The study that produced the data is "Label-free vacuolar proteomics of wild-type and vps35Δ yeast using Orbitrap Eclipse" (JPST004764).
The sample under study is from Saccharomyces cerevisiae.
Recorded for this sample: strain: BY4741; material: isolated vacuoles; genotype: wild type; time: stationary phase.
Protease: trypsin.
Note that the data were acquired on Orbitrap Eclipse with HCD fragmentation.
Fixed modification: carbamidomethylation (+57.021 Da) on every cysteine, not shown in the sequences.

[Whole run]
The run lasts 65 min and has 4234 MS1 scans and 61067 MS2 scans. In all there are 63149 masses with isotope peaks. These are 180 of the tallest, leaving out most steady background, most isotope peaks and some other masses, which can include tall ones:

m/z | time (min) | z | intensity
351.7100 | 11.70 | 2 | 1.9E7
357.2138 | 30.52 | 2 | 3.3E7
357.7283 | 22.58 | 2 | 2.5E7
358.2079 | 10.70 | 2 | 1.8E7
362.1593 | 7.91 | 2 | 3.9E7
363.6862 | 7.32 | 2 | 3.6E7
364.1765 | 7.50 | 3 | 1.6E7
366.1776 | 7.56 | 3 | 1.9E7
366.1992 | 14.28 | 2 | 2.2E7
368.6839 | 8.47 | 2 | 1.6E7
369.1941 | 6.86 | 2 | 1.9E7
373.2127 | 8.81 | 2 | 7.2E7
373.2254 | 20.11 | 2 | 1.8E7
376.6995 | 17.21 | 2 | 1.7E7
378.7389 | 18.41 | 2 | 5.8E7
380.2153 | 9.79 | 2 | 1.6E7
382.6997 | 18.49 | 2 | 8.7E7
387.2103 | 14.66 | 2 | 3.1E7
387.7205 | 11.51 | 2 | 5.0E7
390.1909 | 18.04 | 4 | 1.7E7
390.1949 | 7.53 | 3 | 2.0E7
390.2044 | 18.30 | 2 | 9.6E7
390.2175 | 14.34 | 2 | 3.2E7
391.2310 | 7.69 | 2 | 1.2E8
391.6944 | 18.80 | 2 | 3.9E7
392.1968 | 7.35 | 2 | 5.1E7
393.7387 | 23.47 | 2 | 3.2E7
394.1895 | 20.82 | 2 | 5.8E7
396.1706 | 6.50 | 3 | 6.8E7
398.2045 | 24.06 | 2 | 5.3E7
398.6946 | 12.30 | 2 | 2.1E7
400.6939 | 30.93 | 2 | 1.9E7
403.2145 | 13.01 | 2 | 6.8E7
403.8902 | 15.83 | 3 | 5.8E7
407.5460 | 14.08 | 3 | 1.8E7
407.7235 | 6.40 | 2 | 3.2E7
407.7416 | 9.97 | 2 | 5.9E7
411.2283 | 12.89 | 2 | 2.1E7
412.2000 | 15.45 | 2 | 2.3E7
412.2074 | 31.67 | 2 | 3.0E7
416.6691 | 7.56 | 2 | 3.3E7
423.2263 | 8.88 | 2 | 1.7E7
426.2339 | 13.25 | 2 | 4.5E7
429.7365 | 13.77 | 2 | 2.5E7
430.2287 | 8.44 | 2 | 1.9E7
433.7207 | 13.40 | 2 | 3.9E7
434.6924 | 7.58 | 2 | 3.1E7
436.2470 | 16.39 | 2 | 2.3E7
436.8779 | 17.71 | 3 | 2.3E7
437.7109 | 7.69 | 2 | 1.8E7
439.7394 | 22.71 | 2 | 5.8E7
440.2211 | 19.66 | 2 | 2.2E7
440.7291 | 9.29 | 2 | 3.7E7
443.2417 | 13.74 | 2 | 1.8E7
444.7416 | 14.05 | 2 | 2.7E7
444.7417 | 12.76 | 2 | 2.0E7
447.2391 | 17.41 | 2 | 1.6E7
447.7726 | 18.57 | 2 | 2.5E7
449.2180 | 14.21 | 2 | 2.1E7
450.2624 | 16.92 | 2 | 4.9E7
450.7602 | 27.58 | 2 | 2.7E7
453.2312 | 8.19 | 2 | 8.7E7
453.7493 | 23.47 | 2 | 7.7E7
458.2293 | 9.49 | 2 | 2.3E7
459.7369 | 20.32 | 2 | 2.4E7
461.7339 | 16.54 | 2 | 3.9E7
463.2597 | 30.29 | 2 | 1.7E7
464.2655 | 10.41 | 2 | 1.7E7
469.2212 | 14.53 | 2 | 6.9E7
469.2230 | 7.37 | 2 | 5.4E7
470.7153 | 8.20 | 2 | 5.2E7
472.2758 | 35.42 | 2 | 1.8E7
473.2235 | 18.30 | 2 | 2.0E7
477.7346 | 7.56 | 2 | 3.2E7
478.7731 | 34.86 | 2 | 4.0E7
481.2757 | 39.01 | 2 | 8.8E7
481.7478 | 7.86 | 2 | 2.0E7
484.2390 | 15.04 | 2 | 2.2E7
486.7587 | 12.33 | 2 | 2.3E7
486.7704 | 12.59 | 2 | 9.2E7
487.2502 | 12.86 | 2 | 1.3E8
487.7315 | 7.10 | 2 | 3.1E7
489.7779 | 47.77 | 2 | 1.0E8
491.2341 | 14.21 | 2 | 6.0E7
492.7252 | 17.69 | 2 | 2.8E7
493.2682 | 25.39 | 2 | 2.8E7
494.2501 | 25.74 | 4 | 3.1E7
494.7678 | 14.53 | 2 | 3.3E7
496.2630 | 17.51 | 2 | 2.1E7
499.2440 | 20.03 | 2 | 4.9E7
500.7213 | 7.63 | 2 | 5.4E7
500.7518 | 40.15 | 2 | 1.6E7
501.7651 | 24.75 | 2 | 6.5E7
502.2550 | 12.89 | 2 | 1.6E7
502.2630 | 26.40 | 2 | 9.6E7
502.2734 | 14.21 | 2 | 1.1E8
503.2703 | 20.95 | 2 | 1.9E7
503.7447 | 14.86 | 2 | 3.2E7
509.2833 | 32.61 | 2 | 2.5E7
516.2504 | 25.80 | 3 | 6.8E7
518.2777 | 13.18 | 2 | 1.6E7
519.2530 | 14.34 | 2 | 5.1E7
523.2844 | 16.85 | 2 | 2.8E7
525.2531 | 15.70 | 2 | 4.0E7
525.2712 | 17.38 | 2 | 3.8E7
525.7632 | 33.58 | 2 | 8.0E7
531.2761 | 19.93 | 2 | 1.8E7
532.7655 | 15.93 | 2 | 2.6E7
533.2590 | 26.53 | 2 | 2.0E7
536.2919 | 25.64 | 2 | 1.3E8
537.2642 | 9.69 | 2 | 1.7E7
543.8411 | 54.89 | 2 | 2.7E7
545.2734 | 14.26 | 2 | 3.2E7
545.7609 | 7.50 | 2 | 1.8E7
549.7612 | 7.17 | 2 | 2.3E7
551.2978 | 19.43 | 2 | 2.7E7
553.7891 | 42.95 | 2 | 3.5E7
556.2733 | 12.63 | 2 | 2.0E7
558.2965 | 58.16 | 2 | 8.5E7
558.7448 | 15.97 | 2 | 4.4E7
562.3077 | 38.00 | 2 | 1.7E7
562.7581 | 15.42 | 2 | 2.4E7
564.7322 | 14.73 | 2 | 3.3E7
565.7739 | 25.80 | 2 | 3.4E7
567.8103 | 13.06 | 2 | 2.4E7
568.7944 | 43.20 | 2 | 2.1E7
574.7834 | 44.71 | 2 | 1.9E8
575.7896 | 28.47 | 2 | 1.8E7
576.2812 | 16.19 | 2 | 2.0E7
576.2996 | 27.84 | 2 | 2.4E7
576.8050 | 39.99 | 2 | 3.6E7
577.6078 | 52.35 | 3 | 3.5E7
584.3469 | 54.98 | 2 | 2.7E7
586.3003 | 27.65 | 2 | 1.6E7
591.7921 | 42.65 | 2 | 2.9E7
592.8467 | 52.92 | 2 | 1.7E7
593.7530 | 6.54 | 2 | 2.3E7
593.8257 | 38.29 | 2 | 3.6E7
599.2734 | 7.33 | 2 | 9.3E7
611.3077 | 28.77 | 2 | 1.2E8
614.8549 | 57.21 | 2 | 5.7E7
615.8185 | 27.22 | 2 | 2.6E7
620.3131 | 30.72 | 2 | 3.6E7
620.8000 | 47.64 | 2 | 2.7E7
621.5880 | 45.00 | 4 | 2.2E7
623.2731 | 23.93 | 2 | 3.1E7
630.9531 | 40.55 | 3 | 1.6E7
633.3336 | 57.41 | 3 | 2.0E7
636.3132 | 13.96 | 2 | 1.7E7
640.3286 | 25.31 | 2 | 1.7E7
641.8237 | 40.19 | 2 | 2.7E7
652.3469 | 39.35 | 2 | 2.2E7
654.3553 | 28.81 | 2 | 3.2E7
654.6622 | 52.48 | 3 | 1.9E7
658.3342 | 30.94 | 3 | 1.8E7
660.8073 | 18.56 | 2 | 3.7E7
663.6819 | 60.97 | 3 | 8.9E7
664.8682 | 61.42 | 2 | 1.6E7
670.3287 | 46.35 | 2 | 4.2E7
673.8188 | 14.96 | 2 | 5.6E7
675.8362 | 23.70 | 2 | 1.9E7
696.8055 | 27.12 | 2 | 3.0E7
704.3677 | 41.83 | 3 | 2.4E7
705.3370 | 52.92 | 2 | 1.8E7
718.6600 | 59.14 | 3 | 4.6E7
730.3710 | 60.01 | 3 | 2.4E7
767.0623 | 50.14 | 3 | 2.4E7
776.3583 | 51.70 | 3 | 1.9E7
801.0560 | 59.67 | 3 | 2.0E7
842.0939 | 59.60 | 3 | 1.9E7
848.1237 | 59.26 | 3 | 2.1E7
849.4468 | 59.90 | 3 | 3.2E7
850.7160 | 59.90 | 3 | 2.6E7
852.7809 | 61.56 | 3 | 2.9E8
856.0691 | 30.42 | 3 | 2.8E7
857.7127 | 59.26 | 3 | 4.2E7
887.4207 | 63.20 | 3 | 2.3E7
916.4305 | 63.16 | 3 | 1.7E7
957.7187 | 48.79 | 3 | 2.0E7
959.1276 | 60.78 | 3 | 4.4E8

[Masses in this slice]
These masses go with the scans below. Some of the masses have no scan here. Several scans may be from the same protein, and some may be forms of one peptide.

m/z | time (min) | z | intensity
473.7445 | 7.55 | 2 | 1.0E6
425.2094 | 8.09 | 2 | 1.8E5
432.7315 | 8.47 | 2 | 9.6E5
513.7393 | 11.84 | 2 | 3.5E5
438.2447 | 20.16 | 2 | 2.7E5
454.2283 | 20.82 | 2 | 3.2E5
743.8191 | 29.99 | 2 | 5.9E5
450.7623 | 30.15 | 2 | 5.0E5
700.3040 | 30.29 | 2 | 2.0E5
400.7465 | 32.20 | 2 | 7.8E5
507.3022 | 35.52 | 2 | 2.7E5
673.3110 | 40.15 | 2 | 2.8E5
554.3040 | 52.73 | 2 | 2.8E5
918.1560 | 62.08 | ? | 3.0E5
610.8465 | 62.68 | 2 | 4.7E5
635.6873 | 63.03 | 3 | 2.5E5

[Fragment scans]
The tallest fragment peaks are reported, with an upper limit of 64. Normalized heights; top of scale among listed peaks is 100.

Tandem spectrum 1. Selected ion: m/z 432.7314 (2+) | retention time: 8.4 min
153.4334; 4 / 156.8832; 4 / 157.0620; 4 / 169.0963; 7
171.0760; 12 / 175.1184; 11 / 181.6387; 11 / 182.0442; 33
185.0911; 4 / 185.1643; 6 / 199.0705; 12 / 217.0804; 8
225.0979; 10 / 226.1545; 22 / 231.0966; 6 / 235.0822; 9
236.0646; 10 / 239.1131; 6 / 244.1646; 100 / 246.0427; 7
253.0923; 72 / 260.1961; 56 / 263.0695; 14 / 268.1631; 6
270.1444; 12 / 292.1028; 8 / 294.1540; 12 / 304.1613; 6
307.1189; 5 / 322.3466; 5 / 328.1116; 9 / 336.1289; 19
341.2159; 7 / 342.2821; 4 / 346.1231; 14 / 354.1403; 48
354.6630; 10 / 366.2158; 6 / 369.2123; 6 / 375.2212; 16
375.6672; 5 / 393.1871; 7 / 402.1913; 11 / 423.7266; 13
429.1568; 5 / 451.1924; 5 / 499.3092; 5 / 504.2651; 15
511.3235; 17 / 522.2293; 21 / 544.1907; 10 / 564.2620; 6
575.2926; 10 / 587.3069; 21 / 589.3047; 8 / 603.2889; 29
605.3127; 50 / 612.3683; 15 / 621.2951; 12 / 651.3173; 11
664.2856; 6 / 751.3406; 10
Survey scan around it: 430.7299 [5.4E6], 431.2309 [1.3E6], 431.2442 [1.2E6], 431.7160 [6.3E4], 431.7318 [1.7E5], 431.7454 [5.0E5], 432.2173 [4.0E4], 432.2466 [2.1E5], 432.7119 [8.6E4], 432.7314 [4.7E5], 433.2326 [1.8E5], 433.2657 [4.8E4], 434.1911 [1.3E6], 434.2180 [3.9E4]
Ion assignments: 244.1646 [y2], 511.3235 [y5], 612.3683 [y6], 375.2212 [y7(2+)], 253.0923 [b2], 354.1403 [b3], 451.1924 [b4], 522.2293 [b5], 621.2951 [b6], 226.1545 [y2-H2O], 366.2158 [y7-H2O(2+)], 235.0822 [b2-H2O], 336.1289 [b3-H2O], 603.2889 [b6-H2O], 225.0979 [a2], 423.7266 [p-H2O(2+)], 169.0963 [internal PA], 239.1131 [internal HT], 268.1631 [internal PAV], 270.1444 [internal TPA], 369.2123 [internal TPAV]
Proposed peptide: DHTPAVPK
Est. probability: 99%
Other candidates: none found
Source protein: Phosphatidylinositol transfer protein PDR17 (PDR17, P53844)

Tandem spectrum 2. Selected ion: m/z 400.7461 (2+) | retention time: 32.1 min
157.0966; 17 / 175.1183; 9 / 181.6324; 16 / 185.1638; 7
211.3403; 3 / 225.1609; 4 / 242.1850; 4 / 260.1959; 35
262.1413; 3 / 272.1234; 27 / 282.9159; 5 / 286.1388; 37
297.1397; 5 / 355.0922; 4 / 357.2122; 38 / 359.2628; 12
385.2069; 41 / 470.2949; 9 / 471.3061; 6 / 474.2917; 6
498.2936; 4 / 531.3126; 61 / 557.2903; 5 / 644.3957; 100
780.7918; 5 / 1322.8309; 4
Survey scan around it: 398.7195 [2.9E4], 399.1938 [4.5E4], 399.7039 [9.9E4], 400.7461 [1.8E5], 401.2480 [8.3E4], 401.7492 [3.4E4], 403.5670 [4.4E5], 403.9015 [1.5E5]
Ion assignments: 260.1959 [y2], 359.2628 [y3], 474.2917 [y4], 531.3126 [y5], 644.3957 [y6], 157.0966 [b2], 242.1850 [a3], 272.1234 [internal GDV], 286.1388 [internal LGD], 385.2069 [internal VLGD]
Proposed peptide: GVLGDVIK
Est. probability: 99%
Other candidates: none found
Source protein: Homoserine dehydrogenase (HOM6, P31116)

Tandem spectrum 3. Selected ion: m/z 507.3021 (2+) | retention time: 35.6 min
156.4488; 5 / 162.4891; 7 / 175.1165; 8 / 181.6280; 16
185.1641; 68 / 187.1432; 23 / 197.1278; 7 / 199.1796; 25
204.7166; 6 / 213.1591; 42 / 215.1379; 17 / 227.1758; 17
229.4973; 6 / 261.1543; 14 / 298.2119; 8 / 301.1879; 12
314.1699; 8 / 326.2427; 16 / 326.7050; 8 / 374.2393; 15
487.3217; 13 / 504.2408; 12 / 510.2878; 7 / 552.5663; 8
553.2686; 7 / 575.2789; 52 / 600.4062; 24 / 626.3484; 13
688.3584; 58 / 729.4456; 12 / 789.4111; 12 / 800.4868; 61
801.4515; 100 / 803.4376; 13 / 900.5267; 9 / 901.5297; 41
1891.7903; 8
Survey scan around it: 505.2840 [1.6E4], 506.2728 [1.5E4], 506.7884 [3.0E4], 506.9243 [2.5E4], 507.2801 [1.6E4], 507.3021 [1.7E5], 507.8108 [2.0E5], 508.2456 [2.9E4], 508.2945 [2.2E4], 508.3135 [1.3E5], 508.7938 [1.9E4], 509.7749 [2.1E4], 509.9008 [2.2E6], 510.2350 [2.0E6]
Ion assignments: 175.1165 [y1], 504.2408 [y4], 575.2789 [y5], 688.3584 [y6], 801.4515 [y7], 900.5267 [y8], 213.1591 [b2], 326.2427 [b3], 185.1641 [a2], 199.1796 [internal LL-CO], 227.1758 [internal LL], 298.2119 [internal LLA], 314.1699 [internal LAE]
Proposed peptide: LVLLAEAER
Est. probability: 99%
Other candidates: none found
Source protein: Homoserine dehydrogenase (HOM6, P31116)

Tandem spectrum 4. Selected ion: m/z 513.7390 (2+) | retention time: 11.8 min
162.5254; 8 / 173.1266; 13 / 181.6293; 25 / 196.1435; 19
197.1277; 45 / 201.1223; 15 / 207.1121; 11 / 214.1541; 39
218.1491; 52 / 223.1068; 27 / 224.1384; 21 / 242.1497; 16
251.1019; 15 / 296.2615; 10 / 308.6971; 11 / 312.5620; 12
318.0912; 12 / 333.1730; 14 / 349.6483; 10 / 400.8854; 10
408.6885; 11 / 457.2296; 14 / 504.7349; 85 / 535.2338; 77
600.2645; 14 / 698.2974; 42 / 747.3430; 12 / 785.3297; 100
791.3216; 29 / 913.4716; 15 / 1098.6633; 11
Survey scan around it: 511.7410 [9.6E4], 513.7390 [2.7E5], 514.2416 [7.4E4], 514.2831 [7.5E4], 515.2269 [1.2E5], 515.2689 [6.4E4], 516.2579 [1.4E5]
Ion assignments: 218.1491 [y2], 333.1730 [y3], 535.2338 [y5], 698.2974 [y6], 349.6483 [y6(2+)], 785.3297 [y7], 242.1497 [b2], 201.1223 [y2-NH3], 224.1384 [b2-H2O], 791.3216 [b7-H2O], 214.1541 [a2], 504.7349 [p-H2O(2+)], 223.1068 [internal SY-CO], 251.1019 [internal SY], 318.0912 [internal SDD]
Proposed peptide: QLSYSDDAK
Est. probability: 99%
Other candidates: none found
Source protein: Endoplasmic reticulum membrane protein complex subunit 10 (EMC10, Q12025)

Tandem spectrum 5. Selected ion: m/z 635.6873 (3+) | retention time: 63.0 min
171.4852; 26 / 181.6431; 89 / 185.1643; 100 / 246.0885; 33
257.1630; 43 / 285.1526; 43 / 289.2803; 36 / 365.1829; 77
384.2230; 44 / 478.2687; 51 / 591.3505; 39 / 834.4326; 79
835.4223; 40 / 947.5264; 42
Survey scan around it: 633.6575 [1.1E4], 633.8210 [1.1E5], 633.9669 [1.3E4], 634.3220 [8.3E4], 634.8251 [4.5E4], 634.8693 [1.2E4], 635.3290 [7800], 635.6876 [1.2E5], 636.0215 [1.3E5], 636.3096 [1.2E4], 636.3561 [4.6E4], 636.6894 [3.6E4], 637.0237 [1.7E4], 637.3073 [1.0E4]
Ion assignments: 365.1829 [y3], 478.2687 [y4], 591.3505 [y5], 834.4326 [y7], 947.5264 [y8], 185.1643 [a2], 285.1526 [internal GAGV]
Proposed peptide: VIGAGVVGSAFLDQLLAM(+15.99)K
Est. probability: 90%
Other candidates: none found
Source protein: Homoserine dehydrogenase (HOM6, P31116)

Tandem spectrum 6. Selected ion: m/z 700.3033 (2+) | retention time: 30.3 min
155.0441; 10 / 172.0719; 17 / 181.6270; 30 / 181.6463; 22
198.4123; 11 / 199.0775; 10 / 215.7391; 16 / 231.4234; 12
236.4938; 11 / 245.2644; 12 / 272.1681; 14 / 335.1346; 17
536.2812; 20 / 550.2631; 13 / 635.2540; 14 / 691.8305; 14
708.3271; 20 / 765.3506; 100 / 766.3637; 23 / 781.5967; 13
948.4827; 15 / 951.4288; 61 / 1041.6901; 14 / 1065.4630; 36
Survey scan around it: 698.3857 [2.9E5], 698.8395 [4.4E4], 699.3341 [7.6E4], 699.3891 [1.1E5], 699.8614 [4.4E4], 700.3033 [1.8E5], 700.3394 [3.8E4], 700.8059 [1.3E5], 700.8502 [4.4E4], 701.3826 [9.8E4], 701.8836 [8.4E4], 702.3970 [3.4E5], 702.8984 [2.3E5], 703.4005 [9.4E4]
Ion assignments: 272.1681 [y2], 536.2812 [y4], 708.3271 [y6], 765.3506 [y7], 951.4288 [y8], 1065.4630 [y9], 172.0719 [b2], 335.1346 [b3], 635.2540 [b5], 155.0441 [b2-NH3]
Proposed peptide: GNYNWGGDTYPR
Est. probability: 99%
Other candidates: none found
Source protein: Ribonuclease T2-like (RNY1, Q02933)

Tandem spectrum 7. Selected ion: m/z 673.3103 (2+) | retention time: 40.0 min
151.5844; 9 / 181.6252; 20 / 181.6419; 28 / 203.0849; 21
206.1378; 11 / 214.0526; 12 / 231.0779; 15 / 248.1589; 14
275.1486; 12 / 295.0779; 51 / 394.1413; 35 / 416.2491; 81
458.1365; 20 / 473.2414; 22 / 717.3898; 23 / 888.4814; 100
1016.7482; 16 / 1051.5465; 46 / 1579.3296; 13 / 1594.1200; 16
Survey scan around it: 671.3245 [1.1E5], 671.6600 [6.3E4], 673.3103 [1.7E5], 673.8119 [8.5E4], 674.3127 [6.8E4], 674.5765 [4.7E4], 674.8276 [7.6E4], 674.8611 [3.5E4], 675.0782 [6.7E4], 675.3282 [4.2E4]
Ion assignments: 248.1589 [y2], 416.2491 [y4], 888.4814 [y8], 1051.5465 [y9], 295.0779 [b2], 458.1365 [b3], 231.0779 [b2-CH4SO], 394.1413 [b3-CH4SO], 473.2414 [internal PFLD]
Proposed peptide: M(+15.99)M(+15.99)YPFLDPATK
Est. probability: 90%
Other candidates: none found
Source protein: Phosphatidylinositol transfer protein PDR17 (PDR17, P53844)

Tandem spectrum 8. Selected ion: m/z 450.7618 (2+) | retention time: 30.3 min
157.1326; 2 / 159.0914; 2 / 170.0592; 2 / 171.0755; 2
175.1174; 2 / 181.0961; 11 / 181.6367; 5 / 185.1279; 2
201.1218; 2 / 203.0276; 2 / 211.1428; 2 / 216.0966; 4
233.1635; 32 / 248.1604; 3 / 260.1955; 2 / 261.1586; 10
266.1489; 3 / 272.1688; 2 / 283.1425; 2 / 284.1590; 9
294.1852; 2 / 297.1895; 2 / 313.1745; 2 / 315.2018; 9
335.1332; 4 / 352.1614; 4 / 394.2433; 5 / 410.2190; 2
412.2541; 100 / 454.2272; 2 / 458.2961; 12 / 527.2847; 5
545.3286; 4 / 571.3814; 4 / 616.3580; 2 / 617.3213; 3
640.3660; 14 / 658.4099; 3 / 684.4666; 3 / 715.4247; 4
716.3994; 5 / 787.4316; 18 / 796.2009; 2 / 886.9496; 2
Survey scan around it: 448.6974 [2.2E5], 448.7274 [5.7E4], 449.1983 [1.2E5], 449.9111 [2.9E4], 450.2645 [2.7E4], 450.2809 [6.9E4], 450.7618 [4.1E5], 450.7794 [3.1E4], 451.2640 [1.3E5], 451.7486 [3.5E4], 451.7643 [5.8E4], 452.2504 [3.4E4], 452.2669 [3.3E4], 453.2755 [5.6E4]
Ion assignments: 315.2018 [y3], 412.2541 [y4], 527.2847 [y5], 640.3660 [y6], 787.4316 [y7], 261.1586 [b2], 201.1218 [y2-NH3], 297.1895 [y3-H2O], 394.2433 [y4-H2O], 233.1635 [a2], 266.1489 [internal PPA]
Proposed peptide: IFLDPPAK
Est. probability: 99%
Other candidates: none found
Source protein: Phosphatidylinositol transfer protein PDR17 (PDR17, P53844)

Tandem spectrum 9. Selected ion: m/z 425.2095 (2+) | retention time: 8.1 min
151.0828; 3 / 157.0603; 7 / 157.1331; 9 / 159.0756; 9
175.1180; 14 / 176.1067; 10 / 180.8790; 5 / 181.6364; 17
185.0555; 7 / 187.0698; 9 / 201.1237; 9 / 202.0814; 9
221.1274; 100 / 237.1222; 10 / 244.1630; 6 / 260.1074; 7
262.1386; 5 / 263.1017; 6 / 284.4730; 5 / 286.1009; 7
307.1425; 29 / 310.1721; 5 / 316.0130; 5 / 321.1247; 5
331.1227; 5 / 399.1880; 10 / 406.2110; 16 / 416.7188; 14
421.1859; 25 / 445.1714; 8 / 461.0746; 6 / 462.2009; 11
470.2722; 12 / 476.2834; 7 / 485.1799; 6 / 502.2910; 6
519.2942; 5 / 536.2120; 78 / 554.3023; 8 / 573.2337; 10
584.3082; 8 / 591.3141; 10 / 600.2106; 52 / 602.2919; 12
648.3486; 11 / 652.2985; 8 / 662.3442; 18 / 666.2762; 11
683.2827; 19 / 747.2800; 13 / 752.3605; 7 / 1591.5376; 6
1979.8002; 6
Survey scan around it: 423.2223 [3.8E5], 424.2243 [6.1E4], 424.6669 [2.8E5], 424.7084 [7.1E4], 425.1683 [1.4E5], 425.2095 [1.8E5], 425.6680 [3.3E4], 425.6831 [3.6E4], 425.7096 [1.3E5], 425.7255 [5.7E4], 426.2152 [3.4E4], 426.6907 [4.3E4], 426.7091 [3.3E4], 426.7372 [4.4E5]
Ion assignments: 307.1425 [y2], 406.2110 [y3], 519.2942 [y4], 202.0814 [b2], 331.1227 [b3], 185.0555 [b2-NH3]
Proposed peptide: SNELVCK
Est. probability: 45%
Other candidates: none found
Source protein: Ribonuclease T2-like (RNY1, Q02933), if the peptide is right

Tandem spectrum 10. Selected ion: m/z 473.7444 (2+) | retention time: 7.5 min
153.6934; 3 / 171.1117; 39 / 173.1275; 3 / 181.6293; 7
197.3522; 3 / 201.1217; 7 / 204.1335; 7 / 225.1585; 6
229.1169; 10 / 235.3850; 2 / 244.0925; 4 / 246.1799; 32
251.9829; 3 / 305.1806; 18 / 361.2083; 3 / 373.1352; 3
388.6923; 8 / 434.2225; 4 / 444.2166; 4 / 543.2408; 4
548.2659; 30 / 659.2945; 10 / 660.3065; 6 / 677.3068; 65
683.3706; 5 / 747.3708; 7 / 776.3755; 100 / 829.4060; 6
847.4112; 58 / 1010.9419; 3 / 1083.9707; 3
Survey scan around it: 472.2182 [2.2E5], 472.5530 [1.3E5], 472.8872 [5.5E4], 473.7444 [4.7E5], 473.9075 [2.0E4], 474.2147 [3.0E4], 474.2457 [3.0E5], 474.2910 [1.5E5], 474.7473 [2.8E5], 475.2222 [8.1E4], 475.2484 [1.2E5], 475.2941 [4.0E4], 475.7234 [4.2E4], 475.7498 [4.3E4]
Ion assignments: 204.1335 [y2], 305.1806 [y3], 434.2225 [y4], 548.2659 [y5], 677.3068 [y6], 776.3755 [y7], 388.6923 [y7(2+)], 847.4112 [y8], 171.1117 [b2], 659.2945 [y6-H2O], 829.4060 [y8-H2O], 201.1217 [internal VE-CO], 229.1169 [internal VE], 244.0925 [internal EN], 373.1352 [internal ENE]
Proposed peptide: VAVENETGK
Est. probability: 99%
Other candidates: none found
Source protein: Phosphatidylinositol transfer protein PDR17 (PDR17, P53844)

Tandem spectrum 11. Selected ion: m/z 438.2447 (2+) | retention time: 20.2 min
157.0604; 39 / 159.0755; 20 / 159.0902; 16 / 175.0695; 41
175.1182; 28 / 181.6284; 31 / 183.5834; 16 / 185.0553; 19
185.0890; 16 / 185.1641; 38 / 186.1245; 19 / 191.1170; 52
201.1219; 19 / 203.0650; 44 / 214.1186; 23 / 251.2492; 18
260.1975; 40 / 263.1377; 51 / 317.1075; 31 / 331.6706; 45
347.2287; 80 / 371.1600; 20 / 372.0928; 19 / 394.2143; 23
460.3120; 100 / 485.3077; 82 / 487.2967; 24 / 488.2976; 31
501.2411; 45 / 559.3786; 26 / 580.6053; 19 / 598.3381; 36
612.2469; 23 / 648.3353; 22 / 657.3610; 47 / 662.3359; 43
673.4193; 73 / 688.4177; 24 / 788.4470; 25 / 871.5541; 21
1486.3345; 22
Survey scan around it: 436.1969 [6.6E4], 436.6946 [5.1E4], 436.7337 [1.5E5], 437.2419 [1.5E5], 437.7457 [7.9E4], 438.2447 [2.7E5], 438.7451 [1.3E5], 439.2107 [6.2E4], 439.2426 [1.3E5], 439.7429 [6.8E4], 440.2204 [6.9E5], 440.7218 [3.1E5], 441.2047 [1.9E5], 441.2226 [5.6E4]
Ion assignments: 260.1975 [y2], 347.2287 [y3], 460.3120 [y4], 559.3786 [y5], 673.4193 [y6], 788.4470 [y7], 203.0650 [b2], 317.1075 [b3], 185.0553 [b2-H2O], 175.0695 [a2]
Proposed peptide: SDNVISIK
Est. probability: 99%
Other candidates: none found
Source protein: Homoserine dehydrogenase (HOM6, P31116)

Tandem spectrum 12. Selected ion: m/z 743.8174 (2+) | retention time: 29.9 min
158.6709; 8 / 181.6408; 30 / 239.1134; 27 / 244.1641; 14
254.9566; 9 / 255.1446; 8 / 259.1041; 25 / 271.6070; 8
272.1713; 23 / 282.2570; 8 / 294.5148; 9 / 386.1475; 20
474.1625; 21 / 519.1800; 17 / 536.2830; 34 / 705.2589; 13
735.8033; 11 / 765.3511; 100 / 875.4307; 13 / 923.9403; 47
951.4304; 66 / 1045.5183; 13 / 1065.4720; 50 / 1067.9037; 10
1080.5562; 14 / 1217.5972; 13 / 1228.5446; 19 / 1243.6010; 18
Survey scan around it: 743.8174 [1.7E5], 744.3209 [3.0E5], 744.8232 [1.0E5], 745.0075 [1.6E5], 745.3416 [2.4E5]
Relative to scan 6, the neutral mass is about 87.03 Da heavier. The peaks in common include scan 6's y2, y4, y7, y8 and y9. Shifted by that mass: that scan's b2 to 259.1041 (b3 here).
Ion assignments: 272.1713 [y2], 536.2830 [y4], 765.3511 [y7], 951.4304 [y8], 1065.4720 [y9], 1228.5446 [y10], 259.1041 [b3], 255.1446 [y2-NH3], 519.1800 [b5-NH3], 705.2589 [b6-NH3]
Proposed peptide: SGNYNWGGDTYPR
Est. probability: 99%
Other candidates: none found
Source protein: Ribonuclease T2-like (RNY1, Q02933)

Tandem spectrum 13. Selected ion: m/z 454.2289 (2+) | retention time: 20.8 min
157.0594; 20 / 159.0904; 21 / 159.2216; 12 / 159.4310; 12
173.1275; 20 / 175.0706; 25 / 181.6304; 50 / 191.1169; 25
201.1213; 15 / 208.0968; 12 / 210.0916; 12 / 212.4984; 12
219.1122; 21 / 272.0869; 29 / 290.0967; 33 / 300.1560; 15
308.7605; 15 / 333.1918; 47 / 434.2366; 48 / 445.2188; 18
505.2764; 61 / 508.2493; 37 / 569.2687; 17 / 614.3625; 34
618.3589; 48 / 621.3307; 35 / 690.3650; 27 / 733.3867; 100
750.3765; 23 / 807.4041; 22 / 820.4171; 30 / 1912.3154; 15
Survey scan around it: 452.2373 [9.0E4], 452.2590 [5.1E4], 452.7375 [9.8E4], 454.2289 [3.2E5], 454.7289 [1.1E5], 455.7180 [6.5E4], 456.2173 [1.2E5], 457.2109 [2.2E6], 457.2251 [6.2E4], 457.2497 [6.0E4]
Ion assignments: 333.1918 [y2], 434.2366 [y3], 505.2764 [y4], 618.3589 [y5], 733.3867 [y6], 820.4171 [y7], 175.0706 [b2], 290.0967 [b3], 157.0594 [b2-H2O], 272.0869 [b3-H2O], 445.2188 [p-H2O(2+)], 300.1560 [internal DLA], 159.0904 [Imm-W]
Proposed peptide: SSDLATWK
Est. probability: 99%
Other candidates: none found
Source protein: Homoserine dehydrogenase (HOM6, P31116)

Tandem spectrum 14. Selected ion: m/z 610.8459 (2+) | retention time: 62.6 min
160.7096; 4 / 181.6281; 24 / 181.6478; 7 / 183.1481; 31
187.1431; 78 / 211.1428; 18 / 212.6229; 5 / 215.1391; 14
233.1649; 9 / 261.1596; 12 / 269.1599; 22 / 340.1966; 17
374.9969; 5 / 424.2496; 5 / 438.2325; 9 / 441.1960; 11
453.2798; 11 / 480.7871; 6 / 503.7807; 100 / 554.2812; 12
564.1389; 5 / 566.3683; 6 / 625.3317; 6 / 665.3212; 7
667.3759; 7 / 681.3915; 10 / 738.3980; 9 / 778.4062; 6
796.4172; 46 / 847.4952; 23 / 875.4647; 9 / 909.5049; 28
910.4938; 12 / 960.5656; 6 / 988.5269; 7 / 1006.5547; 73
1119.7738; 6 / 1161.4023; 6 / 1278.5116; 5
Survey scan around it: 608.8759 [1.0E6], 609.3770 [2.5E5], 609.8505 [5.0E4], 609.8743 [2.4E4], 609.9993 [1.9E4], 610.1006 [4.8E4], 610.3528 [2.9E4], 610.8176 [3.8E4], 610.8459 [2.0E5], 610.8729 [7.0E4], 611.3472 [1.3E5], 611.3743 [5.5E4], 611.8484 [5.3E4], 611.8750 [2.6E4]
Ion assignments: 269.1599 [y2], 340.1966 [y3], 453.2798 [y4], 566.3683 [y5], 681.3915 [y6], 796.4172 [y7], 909.5049 [y8], 1006.5547 [y9], 503.7807 [y9(2+)], 215.1391 [b2], 778.4062 [y7-H2O], 187.1431 [a2], 183.1481 [internal LP-CO], 211.1428 [internal LP], 441.1960 [internal PLDD], 554.2812 [internal PLDDL]
Proposed peptide: TLPLDDLIAHL
Est. probability: 99%
Other candidates: none found
Source protein: Homoserine dehydrogenase (HOM6, P31116)

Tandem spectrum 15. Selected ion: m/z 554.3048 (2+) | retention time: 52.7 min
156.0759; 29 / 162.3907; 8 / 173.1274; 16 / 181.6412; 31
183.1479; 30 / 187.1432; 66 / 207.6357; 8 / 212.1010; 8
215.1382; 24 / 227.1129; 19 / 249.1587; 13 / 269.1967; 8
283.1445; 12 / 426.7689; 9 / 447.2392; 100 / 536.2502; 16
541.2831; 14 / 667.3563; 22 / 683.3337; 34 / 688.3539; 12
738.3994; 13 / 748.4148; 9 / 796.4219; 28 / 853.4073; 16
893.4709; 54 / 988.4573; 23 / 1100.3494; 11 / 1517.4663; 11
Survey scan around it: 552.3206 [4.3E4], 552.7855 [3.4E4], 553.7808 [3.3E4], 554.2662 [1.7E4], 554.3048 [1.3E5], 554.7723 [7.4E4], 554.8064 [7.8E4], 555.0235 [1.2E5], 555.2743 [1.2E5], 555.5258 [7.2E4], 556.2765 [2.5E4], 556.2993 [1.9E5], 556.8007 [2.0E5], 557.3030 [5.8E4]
Compared with scan 14, the neutral mass is about 113.08 Da lighter. Shared peaks include scan 14's b2. Moved by the same mass: scan 14's y2 to 156.0759 (y1 here), y3 to 227.1129 (y2 here), y7 to 683.3337 (y6 here), y8 to 796.4219 (y7 here), y9 to 893.4709 (y8 here).
Ion assignments: 156.0759 [y1], 227.1129 [y2], 683.3337 [y6], 796.4219 [y7], 893.4709 [y8], 447.2392 [y8(2+)], 215.1382 [b2], 187.1432 [a2]
Proposed peptide: TLPLDDLIAH
Est. probability: 99%
Other candidates: none found
Source protein: Homoserine dehydrogenase (HOM6, P31116)

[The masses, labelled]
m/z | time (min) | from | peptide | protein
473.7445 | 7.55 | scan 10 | VAVENETGK | PDR17
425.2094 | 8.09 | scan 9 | SNELVCK (only a guess) | RNY1, if the peptide is right
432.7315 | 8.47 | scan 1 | DHTPAVPK | PDR17
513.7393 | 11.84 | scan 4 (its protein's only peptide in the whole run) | QLSYSDDAK | EMC10 (rests on one peptide)
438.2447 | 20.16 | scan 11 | SDNVISIK | HOM6
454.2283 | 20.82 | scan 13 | SSDLATWK | HOM6
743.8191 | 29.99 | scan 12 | SGNYNWGGDTYPR | RNY1
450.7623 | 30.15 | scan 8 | IFLDPPAK | PDR17
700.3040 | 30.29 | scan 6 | GNYNWGGDTYPR | RNY1
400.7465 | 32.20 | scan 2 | GVLGDVIK | HOM6
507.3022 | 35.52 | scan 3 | LVLLAEAER | HOM6
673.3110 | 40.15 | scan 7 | M(+15.99)M(+15.99)YPFLDPATK | PDR17
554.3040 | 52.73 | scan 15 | TLPLDDLIAH | HOM6
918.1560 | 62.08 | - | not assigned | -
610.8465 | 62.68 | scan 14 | TLPLDDLIAHL | HOM6
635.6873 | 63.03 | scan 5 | VIGAGVVGSAFLDQLLAM(+15.99)K | HOM6

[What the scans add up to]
- Scans 1, 7, 8 and 10: 4 peptides of Phosphatidylinositol transfer protein PDR17 (PDR17, P53844). These scans cover residues 9-16, 25-32, 140-148 and 257-267 of its 350 residues.
- Scans 2, 3, 5, 11, 13, 14 and 15: 7 peptides of Homoserine dehydrogenase (HOM6, P31116). These scans cover residues 10-28, 35-43, 70-80, 121-128, 317-324 and 347-354 of its 359 residues.
- Scans 6 and 12: 2 peptides of Ribonuclease T2-like (RNY1, Q02933). These scans cover residues 394-406 of its 434 residues. Scan 9 may belong here too.